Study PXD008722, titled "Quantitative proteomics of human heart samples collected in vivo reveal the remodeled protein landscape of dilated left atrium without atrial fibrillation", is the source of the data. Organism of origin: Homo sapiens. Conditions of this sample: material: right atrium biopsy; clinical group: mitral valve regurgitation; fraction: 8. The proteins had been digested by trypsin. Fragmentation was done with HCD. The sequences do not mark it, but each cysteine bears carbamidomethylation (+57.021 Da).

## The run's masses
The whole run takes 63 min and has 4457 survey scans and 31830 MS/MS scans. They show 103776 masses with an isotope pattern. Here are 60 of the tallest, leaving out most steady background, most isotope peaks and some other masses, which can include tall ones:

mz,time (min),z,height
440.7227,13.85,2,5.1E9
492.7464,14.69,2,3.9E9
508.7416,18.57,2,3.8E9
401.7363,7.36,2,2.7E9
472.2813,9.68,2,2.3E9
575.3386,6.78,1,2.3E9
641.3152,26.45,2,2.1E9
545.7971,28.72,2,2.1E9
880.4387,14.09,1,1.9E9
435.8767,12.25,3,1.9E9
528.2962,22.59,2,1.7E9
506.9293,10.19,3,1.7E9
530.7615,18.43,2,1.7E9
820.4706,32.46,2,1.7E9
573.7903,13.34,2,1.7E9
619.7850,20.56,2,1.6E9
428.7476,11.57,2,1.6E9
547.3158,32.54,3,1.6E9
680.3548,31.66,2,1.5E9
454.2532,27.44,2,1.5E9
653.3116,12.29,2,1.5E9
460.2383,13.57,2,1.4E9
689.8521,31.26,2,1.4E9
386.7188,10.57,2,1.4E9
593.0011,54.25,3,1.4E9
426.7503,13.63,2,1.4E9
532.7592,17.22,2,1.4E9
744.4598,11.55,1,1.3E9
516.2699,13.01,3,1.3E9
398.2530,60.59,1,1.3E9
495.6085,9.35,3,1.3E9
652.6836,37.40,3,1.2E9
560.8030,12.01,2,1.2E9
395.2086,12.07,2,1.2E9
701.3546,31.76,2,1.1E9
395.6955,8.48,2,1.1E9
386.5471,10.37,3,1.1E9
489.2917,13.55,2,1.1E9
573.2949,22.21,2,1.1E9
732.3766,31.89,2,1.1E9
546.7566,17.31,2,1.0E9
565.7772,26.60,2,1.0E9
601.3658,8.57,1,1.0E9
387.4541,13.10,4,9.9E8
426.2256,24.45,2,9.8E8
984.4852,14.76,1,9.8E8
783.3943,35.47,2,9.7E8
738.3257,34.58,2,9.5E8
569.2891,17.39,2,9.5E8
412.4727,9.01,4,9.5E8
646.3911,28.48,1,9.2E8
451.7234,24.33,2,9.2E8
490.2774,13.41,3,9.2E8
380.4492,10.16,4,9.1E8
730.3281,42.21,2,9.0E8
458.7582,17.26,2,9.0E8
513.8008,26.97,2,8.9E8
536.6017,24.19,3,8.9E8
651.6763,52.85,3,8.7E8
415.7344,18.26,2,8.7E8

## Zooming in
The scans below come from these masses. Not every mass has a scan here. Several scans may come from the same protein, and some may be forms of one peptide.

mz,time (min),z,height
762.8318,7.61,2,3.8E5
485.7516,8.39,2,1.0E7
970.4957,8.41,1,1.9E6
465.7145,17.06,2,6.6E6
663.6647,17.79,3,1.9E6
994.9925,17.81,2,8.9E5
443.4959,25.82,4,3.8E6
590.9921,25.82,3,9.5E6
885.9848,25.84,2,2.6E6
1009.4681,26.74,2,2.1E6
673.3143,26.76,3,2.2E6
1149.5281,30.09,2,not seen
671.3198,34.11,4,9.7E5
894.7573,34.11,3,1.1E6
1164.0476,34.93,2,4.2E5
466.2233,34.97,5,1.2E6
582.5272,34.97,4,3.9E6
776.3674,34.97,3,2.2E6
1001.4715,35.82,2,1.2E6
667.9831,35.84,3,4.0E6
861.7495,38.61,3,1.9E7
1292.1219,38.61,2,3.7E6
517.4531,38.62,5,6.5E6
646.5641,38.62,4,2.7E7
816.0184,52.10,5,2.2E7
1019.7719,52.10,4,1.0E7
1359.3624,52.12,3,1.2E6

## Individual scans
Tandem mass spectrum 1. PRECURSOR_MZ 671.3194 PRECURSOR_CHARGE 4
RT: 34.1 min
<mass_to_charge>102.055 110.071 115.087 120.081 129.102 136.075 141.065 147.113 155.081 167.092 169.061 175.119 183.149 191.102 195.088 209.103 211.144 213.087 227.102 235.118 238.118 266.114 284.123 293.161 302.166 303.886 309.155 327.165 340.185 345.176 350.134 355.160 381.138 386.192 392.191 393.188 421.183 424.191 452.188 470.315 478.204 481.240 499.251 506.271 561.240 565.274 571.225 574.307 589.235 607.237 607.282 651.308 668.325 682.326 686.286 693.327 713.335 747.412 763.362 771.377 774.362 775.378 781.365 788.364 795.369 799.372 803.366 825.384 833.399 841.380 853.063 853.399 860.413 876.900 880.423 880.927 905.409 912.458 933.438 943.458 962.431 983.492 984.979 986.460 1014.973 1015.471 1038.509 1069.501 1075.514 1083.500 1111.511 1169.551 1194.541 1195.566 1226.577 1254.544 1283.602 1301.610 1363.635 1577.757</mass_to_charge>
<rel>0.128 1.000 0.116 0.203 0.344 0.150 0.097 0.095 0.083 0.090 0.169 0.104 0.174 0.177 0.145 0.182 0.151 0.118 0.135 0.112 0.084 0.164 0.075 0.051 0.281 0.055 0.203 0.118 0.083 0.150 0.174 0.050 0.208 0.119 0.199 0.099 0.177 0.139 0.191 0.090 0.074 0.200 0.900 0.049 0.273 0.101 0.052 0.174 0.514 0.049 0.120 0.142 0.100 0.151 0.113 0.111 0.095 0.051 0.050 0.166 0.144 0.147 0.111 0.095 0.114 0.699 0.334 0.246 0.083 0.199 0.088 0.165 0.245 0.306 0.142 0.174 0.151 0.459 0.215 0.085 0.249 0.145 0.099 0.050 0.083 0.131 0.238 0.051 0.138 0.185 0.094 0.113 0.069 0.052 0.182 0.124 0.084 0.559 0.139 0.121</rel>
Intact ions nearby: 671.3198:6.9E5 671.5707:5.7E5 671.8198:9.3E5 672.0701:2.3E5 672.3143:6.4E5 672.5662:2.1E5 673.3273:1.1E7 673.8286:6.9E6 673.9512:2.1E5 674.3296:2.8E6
Peptide candidates:
- EGPDAHPILAADGHPELGPDGHPGPGTA (90%)
Assigned peaks:
y2 191.102
y4 345.176
y6 499.251
y8 693.327
y10 905.409
y11 962.431
y12 1075.514
y14 1301.610
y14^2 651.308
y18^2 841.380
y19^2 876.900
y20^2 933.438
y22^2 1038.509
b3 284.123
b24^2 1169.551
y4-H2O 327.165
y6-H2O 481.240
y14-H2O 1283.602
b2-H2O 169.061
b3-H2O 266.114
b4-H2O 381.138
b6-H2O 589.235
b7-H2O 686.286
b8-H2O 799.372
b9-H2O 912.458
b10-H2O 983.492
b13-H2O 1226.577
b14-H2O 1363.635
b14-H2O^2 682.326
b16-H2O^2 795.369
b18-H2O^2 880.423
b20-H2O^2 986.460
b21-H2O^2 1014.973
b22-H2O^2 1083.500
a1 102.055
internal-GP 155.081
internal-GH-CO 167.092
internal-PI-CO 183.149
internal-GH 195.088
internal-AH 209.103
internal-PI 211.144
internal-PD 213.087
internal-PE 227.102
internal-HP 235.118
internal-PGPG 309.155
internal-PEL 340.185
internal-PDAH 421.183
internal-PDGHPG 561.240
immonium H 110.071
b18-H2O^2+i 880.927
b21-H2O^2+i 1015.471

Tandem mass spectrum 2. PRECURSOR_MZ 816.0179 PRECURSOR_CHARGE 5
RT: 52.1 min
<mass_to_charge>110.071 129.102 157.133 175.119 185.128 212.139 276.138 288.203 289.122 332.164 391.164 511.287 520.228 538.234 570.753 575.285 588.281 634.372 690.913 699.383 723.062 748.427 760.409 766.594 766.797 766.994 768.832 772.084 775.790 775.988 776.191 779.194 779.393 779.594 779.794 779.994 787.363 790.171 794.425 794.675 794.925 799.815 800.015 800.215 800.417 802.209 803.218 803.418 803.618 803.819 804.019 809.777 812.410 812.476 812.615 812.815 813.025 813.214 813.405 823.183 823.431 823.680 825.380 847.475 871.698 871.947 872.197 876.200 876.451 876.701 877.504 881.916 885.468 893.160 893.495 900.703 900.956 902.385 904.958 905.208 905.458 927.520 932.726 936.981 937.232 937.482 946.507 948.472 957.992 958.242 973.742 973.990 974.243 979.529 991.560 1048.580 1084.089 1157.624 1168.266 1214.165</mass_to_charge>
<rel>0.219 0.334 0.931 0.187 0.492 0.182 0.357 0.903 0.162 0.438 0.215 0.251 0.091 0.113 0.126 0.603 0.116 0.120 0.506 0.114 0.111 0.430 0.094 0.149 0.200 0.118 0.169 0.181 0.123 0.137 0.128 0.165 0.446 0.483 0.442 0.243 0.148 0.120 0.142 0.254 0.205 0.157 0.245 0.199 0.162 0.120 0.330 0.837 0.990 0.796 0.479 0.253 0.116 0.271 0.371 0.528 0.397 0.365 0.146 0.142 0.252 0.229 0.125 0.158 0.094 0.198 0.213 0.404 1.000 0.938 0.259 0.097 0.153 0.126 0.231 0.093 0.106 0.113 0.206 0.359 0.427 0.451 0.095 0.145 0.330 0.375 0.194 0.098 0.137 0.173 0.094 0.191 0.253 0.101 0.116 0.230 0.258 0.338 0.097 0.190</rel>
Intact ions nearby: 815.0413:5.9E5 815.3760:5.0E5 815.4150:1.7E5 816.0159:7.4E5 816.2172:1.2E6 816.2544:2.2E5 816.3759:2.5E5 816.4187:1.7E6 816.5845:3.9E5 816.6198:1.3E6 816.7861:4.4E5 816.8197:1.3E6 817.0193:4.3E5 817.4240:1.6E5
Peptide candidates:
- AIM(+15.99)KDPDDHTVCHLLFANQTEKDILLRPELEELR (99%)
Assigned peaks:
y1 175.119
y2 288.203
y7 885.468
y10^2 634.372
y11^2 690.913
y12^2 748.427
y13^2 812.476
y15^2 927.520
y17^2 1048.580
y17^3 699.383
y18^2 1084.089
y18^3 723.062
y19^2 1157.624
y19^3 772.084
y20^2 1214.165
y20^3 809.777
y21^3 847.475
y22^3 893.160
y23^3 946.507
y24^3 979.529
y32^5 779.194
b2 185.128
b3 332.164
b5 575.285
b7 787.363
b8 902.385
b9^2 520.228
b10^2 570.753
b13^2 768.832
b14^2 825.380
b15^2 881.916
b15^3 588.281
b5-CH4SO 511.287
a2 157.133
precursor-CH4SO^5 803.218
precursor-H2O^5 812.410
precursor-NH3^5 812.615
internal-M(+15.99)KD 391.164
immonium H 110.071
y32^5+i 779.393
y32^5+2i 779.594
y32^5+3i 779.794
precursor-CH4SO^5+i 803.418
precursor-CH4SO^5+2i 803.618
precursor-CH4SO^5+3i 803.819
precursor-NH3^5+i 812.815
y22^3+i 893.495

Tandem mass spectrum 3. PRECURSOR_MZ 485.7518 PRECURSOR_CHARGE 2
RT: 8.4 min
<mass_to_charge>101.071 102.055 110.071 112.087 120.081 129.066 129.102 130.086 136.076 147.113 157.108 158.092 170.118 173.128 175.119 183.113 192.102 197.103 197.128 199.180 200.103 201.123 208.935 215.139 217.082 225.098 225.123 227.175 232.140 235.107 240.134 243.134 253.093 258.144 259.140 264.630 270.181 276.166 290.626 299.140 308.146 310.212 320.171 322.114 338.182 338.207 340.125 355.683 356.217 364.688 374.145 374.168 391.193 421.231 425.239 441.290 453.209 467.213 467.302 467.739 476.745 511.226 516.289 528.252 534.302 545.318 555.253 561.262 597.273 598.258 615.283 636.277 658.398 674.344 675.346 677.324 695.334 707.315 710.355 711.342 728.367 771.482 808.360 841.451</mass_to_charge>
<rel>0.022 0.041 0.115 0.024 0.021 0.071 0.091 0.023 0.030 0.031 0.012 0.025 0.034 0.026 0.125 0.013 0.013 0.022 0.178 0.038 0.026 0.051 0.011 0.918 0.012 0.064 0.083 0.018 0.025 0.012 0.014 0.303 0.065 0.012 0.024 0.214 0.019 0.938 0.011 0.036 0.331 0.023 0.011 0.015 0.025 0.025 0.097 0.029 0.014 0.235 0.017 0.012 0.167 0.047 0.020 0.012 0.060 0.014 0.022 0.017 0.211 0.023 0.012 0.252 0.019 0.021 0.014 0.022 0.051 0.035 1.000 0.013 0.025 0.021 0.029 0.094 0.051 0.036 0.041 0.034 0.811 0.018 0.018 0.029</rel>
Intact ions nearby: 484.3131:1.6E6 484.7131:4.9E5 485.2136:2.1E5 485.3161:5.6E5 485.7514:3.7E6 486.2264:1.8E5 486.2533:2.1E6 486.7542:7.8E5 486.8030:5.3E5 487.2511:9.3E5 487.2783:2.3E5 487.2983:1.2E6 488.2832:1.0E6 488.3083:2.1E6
Peptide candidates:
- EIISHDTR (99%)
Assigned peaks:
y1 175.119
y2 276.166
y3 391.193
y4 528.252
y4^2 264.630
y5 615.283
y5^2 308.146
y6 728.367
y6^2 364.688
y7 841.451
y7^2 421.231
b2 243.134
b3 356.217
b6 695.334
y1-H2O 157.108
y1-NH3 158.092
y2-NH3 259.140
y3-NH3 374.168
y4-NH3 511.226
y5-H2O 597.273
y5-NH3 598.258
y5-H2O^2 299.140
y6-H2O 710.355
y6-NH3 711.342
y6-H2O^2 355.683
b2-H2O 225.123
b3-H2O 338.207
b4-H2O 425.239
b6-H2O 677.324
a1 102.055
a2 215.139
precursor-H2O^2 476.745
internal-IS-CO 173.128
internal-IS-H2O 183.113
internal-SH-CO 197.103
internal-II-CO 199.180
internal-IS 201.123
internal-DT 217.082
internal-SH 225.098
internal-II 227.175
internal-HD 253.093
internal-ISH-H2O 320.171
internal-SHD-H2O 322.114
internal-ISH 338.182
internal-SHD 340.125
internal-ISHD 453.209
immonium H 110.071
immonium R-NH3 112.087

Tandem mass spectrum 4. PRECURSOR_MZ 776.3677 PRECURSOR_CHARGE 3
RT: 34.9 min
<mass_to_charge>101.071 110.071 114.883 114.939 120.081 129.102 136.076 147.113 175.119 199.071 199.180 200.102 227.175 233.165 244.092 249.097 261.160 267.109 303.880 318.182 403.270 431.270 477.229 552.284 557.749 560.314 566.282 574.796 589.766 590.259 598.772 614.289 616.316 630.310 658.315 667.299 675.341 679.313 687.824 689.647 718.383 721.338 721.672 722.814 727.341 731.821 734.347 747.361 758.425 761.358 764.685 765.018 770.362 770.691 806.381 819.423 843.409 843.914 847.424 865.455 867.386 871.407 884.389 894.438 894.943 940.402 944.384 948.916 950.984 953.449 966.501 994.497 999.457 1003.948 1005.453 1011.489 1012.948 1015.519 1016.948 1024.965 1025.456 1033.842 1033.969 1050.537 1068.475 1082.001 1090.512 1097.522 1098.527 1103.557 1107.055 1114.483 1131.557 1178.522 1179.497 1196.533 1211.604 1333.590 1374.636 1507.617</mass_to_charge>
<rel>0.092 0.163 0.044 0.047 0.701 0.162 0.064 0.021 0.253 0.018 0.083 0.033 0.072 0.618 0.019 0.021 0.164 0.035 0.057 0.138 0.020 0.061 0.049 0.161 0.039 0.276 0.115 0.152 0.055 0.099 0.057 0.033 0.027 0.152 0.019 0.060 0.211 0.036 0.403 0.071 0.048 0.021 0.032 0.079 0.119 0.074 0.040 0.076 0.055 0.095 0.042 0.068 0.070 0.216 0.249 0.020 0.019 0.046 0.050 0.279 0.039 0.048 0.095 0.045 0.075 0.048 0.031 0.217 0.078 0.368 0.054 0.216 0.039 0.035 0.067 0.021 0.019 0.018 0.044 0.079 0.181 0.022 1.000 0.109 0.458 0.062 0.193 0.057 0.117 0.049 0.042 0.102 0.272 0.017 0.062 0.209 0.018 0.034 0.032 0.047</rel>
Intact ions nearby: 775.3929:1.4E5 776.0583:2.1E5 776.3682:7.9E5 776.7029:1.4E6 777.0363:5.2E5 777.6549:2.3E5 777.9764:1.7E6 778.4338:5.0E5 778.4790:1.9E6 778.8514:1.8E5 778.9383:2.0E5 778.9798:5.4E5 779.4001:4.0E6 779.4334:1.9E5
Peptide candidates:
- FLGLYRDEHQDFMDEQKR (99%)
Assigned peaks:
y1 175.119
y4 560.314
y5 675.341
y6 806.381
y7 953.449
y7^2 477.229
y8 1068.475
y9 1196.533
y9^2 598.772
y10 1333.590
y10^2 667.299
y11^2 731.821
y13^2 867.386
y15^2 1005.453
y16^2 1033.969
y16^3 689.647
y17^2 1090.512
y17^3 727.341
b2 261.160
b3 318.182
b7 865.455
b8 994.497
b9 1131.557
b9^2 566.282
b10^2 630.310
b11 1374.636
b11^2 687.824
b12^2 761.358
b14^2 884.389
b15^2 948.916
b16^2 1012.948
y5-NH3 658.315
y9-H2O 1178.522
y9-NH3 1179.497
y9-H2O^2 589.766
y9-NH3^2 590.259
y11-H2O^2 722.814
y16-H2O^2 1024.965
y16-NH3^2 1025.456
y17-NH3^2 1082.001
b11-NH3^2 679.313
b15-NH3^2 940.402
a2 233.165
a8 966.501
a9 1103.557
precursor-H2O^3 770.362
precursor-NH3^3 770.691
internal-QD 244.092
internal-EH-H2O 249.097
internal-EH 267.109
immonium Q 101.071
immonium H 110.071
immonium F 120.081
immonium Y 136.076

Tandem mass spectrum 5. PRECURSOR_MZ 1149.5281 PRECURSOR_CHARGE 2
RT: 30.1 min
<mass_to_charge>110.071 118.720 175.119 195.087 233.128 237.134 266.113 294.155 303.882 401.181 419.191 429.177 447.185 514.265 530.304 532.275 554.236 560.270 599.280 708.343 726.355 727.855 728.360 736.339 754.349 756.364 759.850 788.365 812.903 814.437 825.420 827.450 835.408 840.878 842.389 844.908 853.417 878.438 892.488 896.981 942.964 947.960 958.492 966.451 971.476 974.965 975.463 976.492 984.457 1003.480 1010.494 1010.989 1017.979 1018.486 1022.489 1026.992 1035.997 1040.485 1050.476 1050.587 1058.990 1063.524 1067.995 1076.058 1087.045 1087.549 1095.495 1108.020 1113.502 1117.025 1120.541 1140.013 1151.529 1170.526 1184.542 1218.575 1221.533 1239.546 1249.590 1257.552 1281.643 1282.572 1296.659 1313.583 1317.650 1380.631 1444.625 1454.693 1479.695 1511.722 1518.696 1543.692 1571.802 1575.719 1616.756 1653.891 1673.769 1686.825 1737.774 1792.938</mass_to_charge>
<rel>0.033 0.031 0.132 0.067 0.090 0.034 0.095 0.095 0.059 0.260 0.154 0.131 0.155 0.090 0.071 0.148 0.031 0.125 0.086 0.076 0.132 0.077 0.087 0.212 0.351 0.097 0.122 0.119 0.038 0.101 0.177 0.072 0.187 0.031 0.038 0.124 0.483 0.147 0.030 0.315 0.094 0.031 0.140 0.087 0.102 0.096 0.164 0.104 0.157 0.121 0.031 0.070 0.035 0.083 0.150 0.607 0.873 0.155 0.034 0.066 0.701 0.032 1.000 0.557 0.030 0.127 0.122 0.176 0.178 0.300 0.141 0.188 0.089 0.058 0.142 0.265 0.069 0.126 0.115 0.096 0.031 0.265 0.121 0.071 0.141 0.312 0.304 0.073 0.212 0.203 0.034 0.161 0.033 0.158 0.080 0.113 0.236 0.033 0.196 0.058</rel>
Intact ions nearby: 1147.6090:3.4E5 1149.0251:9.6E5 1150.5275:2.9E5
Peptide candidates: unidentified

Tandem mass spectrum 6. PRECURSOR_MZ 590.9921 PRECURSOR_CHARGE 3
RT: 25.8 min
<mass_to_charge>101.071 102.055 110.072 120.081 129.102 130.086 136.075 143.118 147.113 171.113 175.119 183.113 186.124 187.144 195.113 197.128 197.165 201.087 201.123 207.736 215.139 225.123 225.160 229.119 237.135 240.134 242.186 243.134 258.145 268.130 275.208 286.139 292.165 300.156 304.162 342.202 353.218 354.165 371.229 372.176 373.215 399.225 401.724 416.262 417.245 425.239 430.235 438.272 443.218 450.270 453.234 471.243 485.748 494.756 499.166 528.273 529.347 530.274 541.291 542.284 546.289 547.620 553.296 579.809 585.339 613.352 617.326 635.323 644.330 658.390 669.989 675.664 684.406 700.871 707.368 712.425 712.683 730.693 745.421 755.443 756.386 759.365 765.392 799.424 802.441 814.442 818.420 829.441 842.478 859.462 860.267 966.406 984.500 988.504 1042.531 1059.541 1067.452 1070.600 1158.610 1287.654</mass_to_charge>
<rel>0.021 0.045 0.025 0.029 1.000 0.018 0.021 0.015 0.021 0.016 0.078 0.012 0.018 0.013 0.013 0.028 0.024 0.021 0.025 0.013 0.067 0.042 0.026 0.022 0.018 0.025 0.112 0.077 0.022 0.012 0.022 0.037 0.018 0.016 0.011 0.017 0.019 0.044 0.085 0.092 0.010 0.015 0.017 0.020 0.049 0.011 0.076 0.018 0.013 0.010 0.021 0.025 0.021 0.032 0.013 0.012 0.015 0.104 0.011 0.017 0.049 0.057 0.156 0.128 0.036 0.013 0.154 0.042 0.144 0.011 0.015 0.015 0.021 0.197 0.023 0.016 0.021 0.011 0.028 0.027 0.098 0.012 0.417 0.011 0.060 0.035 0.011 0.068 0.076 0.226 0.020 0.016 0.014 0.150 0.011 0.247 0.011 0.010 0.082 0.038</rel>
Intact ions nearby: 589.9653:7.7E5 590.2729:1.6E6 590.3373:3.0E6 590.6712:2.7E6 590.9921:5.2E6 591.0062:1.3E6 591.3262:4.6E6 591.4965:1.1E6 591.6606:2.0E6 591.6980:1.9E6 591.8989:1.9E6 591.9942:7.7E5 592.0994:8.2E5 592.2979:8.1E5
Peptide candidates:
- LKELEVAEGGKAELER (99%)
Assigned peaks:
y1 175.119
y2 304.162
y3 417.245
y4 546.289
y5 617.326
y6 745.421
y6^2 373.215
y7 802.441
y7^2 401.724
y8 859.462
y8^2 430.235
y9 988.504
y9^2 494.756
y10 1059.541
y10^2 530.274
y11 1158.610
y11^2 579.809
y12 1287.654
y12^2 644.330
y13^2 700.871
y14^2 765.392
y15^2 829.441
y15^3 553.296
b2 242.186
b3 371.229
b5 613.352
b6 712.425
y4-H2O 528.273
y9-H2O^2 485.748
y12-H2O^2 635.323
y14-H2O^2 756.386
b2-NH3 225.160
b3-H2O 353.218
internal-VA-CO 143.118
internal-VA 171.113
internal-GK 186.124
internal-AE 201.087
internal-EV-CO 201.123
internal-EL-CO 215.139
internal-EL-H2O 225.123
internal-EV 229.119
internal-KE-H2O 240.134
internal-EL 243.134
internal-KE 258.145
internal-EVA 300.156
internal-LEV 342.202
internal-ELE-H2O 354.165
internal-ELE 372.176
internal-ELEV 471.243
immonium E 102.055
Probable co-eluting peptide: IKTTQQNISAVFYKK, 3+, precursor 590.34. Ions: y1 147.113, y2 275.208, y3 438.272, y4 585.339, y5 684.406, y6 755.443, b7 814.442, y7 842.478

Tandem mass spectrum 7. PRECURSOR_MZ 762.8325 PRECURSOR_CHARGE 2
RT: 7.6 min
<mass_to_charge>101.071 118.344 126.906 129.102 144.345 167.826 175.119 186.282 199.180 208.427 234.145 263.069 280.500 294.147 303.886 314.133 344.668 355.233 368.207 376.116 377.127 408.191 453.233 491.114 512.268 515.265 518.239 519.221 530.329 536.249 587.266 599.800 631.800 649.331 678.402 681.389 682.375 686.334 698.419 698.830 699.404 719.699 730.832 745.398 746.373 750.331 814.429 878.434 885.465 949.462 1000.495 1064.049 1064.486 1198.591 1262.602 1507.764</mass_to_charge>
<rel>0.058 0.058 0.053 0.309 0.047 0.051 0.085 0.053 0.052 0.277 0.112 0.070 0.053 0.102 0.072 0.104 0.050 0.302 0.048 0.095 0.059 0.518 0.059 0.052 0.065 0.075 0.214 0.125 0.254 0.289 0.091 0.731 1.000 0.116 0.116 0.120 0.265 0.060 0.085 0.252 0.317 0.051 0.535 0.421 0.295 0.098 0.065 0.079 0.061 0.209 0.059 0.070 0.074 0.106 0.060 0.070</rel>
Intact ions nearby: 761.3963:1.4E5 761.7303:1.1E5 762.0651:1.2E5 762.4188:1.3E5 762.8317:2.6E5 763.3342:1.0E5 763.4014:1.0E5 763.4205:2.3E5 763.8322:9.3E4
Peptide candidates:
- M(+15.99)DPTDAKYHM(+15.99)QR (99%)
Assigned peaks:
y1 175.119
y4 587.266
y5 750.331
y6 878.434
y7 949.462
y8 1064.486
y10 1262.602
y10^2 631.800
b2 263.069
y5-CH4SO 686.334
y6-CH4SO 814.429
y7-CH4SO 885.465
y8-CH4SO 1000.495
y10-CH4SO 1198.591
y10-CH4SO^2 599.800
precursor-CH4SO^2 730.832
immonium Q 101.071

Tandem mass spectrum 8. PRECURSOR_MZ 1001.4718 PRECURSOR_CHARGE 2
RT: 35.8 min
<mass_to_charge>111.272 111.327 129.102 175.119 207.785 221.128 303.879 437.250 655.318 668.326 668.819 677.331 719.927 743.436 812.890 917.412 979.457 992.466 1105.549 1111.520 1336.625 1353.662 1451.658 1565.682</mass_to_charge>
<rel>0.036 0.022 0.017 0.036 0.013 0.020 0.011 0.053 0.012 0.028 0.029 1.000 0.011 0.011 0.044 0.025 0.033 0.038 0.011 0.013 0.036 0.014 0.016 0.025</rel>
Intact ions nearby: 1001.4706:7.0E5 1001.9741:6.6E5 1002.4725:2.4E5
Peptide candidates:
- TFEGVDPQTTSMRDVYR (90%)
Assigned peaks:
y1 175.119
y3 437.250
y11 1353.662
y11^2 677.331
y14^2 812.890
b14 1565.682
y9-NH3 1111.520
y11-NH3 1336.625
y11-H2O^2 668.326
y11-NH3^2 668.819
y12-NH3 1451.658
a2 221.128
precursor-H2O^2 992.466

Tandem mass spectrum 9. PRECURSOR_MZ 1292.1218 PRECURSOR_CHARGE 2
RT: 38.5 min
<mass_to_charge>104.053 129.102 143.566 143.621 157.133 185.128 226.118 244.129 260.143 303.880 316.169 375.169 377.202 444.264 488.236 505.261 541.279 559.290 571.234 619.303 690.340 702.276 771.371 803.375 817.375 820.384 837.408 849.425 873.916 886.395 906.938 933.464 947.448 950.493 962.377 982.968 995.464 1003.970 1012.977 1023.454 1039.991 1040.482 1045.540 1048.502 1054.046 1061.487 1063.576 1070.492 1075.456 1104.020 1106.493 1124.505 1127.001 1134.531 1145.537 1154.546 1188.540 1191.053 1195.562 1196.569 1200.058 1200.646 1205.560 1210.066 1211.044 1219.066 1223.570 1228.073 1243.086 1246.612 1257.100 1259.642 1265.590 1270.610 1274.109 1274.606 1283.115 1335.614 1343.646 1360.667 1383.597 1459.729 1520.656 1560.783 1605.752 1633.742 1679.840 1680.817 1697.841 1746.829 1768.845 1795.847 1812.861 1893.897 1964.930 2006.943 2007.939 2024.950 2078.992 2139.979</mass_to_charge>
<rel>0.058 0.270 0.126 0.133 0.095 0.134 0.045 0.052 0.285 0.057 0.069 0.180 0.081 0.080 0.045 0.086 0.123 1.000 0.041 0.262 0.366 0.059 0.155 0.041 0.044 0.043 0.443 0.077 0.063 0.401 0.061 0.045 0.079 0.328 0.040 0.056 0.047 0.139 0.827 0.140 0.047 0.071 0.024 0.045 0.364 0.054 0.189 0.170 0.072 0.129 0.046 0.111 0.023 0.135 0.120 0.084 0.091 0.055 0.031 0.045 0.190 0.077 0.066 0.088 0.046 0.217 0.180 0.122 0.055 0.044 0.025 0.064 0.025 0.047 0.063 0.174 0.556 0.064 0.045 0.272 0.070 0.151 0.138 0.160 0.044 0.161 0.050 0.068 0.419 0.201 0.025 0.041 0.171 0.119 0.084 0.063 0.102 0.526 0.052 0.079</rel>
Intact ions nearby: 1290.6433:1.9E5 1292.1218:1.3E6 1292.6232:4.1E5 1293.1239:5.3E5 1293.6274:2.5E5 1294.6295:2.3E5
Peptide candidates:
- AIMKDPDDHTVCHLLFANQTEK (99%)
Assigned peaks:
y3 377.202
y4 505.261
y5 619.303
y6 690.340
y7 837.408
y8 950.493
y9 1063.576
y11 1360.667
y12 1459.729
y13 1560.783
y14 1697.841
y14^2 849.425
y15 1812.861
y15^2 906.938
y17 2024.950
y17^2 1012.977
y18 2139.979
y18^2 1070.492
y19^2 1134.531
y20^2 1200.058
b2 185.128
b3 316.169
b4 444.264
b5 559.290
b7 771.371
b8 886.395
b9 1023.454
b10 1124.505
b11 1223.570
b12 1383.597
b13 1520.656
b14 1633.742
b14^2 817.375
b15 1746.829
b15^2 873.916
b16 1893.897
b16^2 947.448
b17 1964.930
b17^2 982.968
b18 2078.992
b18^2 1039.991
b19^2 1104.020
b20^2 1154.546
b21^2 1219.066
y1-H2O 129.102
y4-NH3 488.236
y7-NH3 820.384
y8-NH3 933.464
y11-NH3 1343.646
y14-H2O 1679.840
y14-NH3 1680.817
y15-NH3 1795.847
y17-H2O 2006.943
y17-H2O^2 1003.970
y18-H2O^2 1061.487
y20-H2O^2 1191.053
b5-H2O 541.279
b10-H2O 1106.493
b11-H2O 1205.560
b20-H2O^2 1145.537
b21-H2O^2 1210.066
a2 157.133
a9 995.464
a14 1605.752
precursor-H2O^2 1283.115
internal-KD 244.129
internal-MK 260.143
internal-MKD 375.169
immonium M 104.053
y17-H2O+i 2007.939

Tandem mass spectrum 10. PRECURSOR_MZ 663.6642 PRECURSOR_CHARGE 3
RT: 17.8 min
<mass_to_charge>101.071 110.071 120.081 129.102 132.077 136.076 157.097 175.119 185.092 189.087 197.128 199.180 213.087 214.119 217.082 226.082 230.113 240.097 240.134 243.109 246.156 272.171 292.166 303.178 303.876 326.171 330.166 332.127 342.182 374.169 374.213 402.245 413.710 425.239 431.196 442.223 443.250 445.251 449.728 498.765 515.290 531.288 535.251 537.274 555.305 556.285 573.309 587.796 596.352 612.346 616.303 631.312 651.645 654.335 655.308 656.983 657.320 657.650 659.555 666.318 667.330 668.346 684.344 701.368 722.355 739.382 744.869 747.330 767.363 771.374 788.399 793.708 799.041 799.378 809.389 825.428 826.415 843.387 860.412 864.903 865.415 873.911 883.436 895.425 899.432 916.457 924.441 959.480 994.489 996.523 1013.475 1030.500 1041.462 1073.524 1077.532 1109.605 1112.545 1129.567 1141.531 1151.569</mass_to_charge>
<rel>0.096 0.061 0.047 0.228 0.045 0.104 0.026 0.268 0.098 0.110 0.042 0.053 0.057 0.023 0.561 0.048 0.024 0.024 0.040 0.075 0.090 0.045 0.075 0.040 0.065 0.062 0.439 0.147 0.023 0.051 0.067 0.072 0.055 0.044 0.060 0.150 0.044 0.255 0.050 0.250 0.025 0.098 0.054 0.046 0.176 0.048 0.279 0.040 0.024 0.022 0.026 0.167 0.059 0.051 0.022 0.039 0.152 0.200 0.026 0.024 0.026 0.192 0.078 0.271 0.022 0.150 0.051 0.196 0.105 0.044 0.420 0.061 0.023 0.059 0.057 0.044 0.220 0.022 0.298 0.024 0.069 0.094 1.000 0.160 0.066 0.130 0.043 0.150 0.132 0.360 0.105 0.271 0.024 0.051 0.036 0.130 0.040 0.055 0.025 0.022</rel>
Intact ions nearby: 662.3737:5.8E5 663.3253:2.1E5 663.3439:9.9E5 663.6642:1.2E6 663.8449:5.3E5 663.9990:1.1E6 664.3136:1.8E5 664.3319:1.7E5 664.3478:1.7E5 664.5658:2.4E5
Peptide candidates:
- YKENPDIVNQSQQAQAR (99%)
Assigned peaks:
y1 175.119
y2 246.156
y3 374.213
y4 445.251
y5 573.309
y6 701.368
y7 788.399
y8 916.457
y9 1030.500
y10 1129.567
b2 292.166
b4 535.251
b6 747.330
b6^2 374.169
b7 860.412
b8 959.480
b9 1073.524
y5-NH3 556.285
y6-NH3 684.344
y7-NH3 771.374
y8-NH3 899.432
y8-H2O^2 449.728
y9-NH3 1013.475
y10-NH3 1112.545
b7-NH3 843.387
b14-H2O^2 799.378
internal-PDI 326.171
internal-PDIV 425.239
immonium Q 101.071
immonium Y 136.076

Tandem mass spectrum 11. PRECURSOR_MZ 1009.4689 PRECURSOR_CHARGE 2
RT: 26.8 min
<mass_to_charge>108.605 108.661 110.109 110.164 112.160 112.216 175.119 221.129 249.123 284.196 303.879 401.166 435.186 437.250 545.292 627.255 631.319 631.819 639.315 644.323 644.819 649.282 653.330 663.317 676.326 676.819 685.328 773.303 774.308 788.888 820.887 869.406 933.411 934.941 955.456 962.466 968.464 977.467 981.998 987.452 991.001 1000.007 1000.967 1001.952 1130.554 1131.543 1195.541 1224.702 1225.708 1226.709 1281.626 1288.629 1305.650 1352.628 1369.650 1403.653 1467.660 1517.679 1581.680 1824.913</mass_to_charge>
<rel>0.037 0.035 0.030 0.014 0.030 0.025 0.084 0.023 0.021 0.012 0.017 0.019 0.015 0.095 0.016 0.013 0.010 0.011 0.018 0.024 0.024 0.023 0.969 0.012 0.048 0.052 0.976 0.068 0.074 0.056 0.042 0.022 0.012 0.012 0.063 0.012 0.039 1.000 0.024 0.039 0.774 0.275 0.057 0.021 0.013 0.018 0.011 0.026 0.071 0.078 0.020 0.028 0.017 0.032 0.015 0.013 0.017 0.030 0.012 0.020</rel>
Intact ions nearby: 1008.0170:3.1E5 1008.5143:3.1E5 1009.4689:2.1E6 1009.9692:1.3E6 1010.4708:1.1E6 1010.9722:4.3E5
Against scan 8, the neutral mass is about 15.99 Da heavier. Shared peaks include that scan's y1 and y3. Moved by the same mass, divided by the ion's charge: that scan's b14 to 1581.680, y11 to 1369.650, y11^2 to 685.328, y14^2 to 820.887.
Peptide candidates:
- TFEGVDPQTTSM(+15.99)RDVYR (90%)
Assigned peaks:
y1 175.119
y3 437.250
y11 1369.650
y11^2 685.328
y14^2 820.887
b2 249.123
b4 435.186
b6 649.282
b14 1581.680
y11-CH4SO 1305.650
y11-NH3 1352.628
y11-CH4SO^2 653.330
y11-H2O^2 676.326
y11-NH3^2 676.819
y12-NH3 1467.660
y14-CH4SO^2 788.888
b14-CH4SO 1517.679
a2 221.129
precursor-CH4SO^2 977.467
internal-EGVD 401.166

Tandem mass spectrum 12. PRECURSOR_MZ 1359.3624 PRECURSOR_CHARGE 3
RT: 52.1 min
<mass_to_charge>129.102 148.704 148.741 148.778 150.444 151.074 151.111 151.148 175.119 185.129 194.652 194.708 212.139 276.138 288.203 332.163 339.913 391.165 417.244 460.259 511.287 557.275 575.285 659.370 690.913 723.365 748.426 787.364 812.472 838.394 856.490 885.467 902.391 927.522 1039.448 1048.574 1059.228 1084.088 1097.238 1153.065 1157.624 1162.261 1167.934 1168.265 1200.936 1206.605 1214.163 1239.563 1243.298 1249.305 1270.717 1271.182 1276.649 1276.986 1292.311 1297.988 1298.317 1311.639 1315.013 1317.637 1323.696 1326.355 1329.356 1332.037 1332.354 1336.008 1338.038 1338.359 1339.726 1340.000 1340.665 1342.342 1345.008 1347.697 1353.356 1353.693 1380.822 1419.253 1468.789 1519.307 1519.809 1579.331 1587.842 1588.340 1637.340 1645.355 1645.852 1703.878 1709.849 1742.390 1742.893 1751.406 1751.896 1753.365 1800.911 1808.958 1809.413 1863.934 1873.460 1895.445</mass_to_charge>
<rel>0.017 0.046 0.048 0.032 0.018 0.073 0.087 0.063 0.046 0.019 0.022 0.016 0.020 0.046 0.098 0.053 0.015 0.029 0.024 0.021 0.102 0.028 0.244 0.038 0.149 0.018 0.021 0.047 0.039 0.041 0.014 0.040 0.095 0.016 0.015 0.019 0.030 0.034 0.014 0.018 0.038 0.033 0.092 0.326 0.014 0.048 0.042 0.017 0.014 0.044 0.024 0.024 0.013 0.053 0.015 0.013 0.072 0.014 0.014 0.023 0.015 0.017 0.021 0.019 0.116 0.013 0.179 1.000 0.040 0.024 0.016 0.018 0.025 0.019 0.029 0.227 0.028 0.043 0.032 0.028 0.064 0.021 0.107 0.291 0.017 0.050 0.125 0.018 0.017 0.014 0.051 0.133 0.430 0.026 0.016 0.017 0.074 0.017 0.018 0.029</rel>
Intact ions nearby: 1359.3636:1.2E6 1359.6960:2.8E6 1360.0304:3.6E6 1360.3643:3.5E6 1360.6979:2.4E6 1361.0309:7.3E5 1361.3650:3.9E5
Same neutral mass as scan 2, in a different charge state and at about the same time. Shared peaks include that scan's y11^2, y12^2, y13^2, y15^2, y17^2, y18^2, y19^2 and y20^2.
Peptide candidates:
- AIM(+15.99)KDPDDHTVCHLLFANQTEKDILLRPELEELR (99%)
Assigned peaks:
y1 175.119
y2 288.203
y3 417.244
y5 659.370
y7 885.467
y11 1380.822
y11^2 690.913
y12^2 748.426
y13^2 812.472
y15^2 927.522
y17^2 1048.574
y18^2 1084.088
y19^2 1157.624
y20^2 1214.163
y21^2 1270.717
y23^2 1419.253
y24^2 1468.789
y25^2 1519.307
y26^2 1587.842
y27^2 1645.355
y29^2 1751.406
y32^3 1297.988
b2 185.129
b3 332.163
b4 460.259
b5 575.285
b7 787.364
b8 902.391
b9 1039.448
b11 1239.563
y26-NH3^2 1579.331
y29-H2O^2 1742.390
y29-NH3^2 1742.893
y31-H2O^2 1863.934
b5-CH4SO 511.287
b5-H2O 557.275
b7-CH4SO 723.365
b8-CH4SO 838.394
precursor-H2O^3 1353.356
precursor-NH3^3 1353.693
internal-M(+15.99)KD 391.165
y25^2+i 1519.809
y26^2+i 1588.340
y27^2+i 1645.852
y29^2+i 1751.896

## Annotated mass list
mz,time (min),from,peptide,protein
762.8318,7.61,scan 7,M(+15.99)DPTDAKYHM(+15.99)QR,CDC37
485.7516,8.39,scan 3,EIISHDTR,CYB5R3
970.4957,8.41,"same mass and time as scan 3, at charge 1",EIISHDTR,CYB5R3
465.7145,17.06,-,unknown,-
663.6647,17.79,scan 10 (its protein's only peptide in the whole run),YKENPDIVNQSQQAQAR,ARIH2 (rests on one peptide)
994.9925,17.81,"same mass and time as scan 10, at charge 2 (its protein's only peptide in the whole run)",YKENPDIVNQSQQAQAR,ARIH2 (rests on one peptide)
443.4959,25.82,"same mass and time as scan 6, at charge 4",LKELEVAEGGKAELER,CDC37
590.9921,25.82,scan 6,LKELEVAEGGKAELER,CDC37
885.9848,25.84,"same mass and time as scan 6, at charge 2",LKELEVAEGGKAELER,CDC37
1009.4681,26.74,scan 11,TFEGVDPQTTSM(+15.99)RDVYR,GDI1
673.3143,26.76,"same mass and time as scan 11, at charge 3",TFEGVDPQTTSM(+15.99)RDVYR,GDI1
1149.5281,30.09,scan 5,unknown,-
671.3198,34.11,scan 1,EGPDAHPILAADGHPELGPDGHPGPGTA,ITGA7
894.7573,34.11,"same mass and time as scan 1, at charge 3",EGPDAHPILAADGHPELGPDGHPGPGTA,ITGA7
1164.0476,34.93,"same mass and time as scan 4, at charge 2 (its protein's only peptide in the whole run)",FLGLYRDEHQDFMDEQKR,MRPS33 (rests on one peptide)
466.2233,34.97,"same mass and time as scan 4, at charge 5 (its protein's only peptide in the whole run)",FLGLYRDEHQDFMDEQKR,MRPS33 (rests on one peptide)
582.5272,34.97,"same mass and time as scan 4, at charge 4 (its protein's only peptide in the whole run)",FLGLYRDEHQDFMDEQKR,MRPS33 (rests on one peptide)
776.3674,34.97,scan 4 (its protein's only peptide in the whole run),FLGLYRDEHQDFMDEQKR,MRPS33 (rests on one peptide)
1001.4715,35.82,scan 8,TFEGVDPQTTSMRDVYR,GDI1
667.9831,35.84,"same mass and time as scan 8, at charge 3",TFEGVDPQTTSMRDVYR,GDI1
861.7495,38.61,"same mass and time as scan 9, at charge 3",AIMKDPDDHTVCHLLFANQTEK,CYB5R3
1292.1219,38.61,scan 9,AIMKDPDDHTVCHLLFANQTEK,CYB5R3
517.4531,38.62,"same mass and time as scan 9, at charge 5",AIMKDPDDHTVCHLLFANQTEK,CYB5R3
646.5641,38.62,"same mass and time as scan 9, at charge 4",AIMKDPDDHTVCHLLFANQTEK,CYB5R3
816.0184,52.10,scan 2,AIM(+15.99)KDPDDHTVCHLLFANQTEKDILLRPELEELR,CYB5R3
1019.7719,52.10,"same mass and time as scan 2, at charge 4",AIM(+15.99)KDPDDHTVCHLLFANQTEKDILLRPELEELR,CYB5R3
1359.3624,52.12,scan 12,AIM(+15.99)KDPDDHTVCHLLFANQTEKDILLRPELEELR,CYB5R3

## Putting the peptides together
- Scans 2, 3, 9 and 12: 3 peptides of NADH-cytochrome b5 reductase 3 (CYB5R3, P00387). These scans cover residues 51-58 and 193-226 of its 301 residues.
- Scans 6 and 7: 2 peptides of Hsp90 co-chaperone Cdc37 (CDC37, Q16543). These scans cover residues 68-83 and 324-335 of its 378 residues.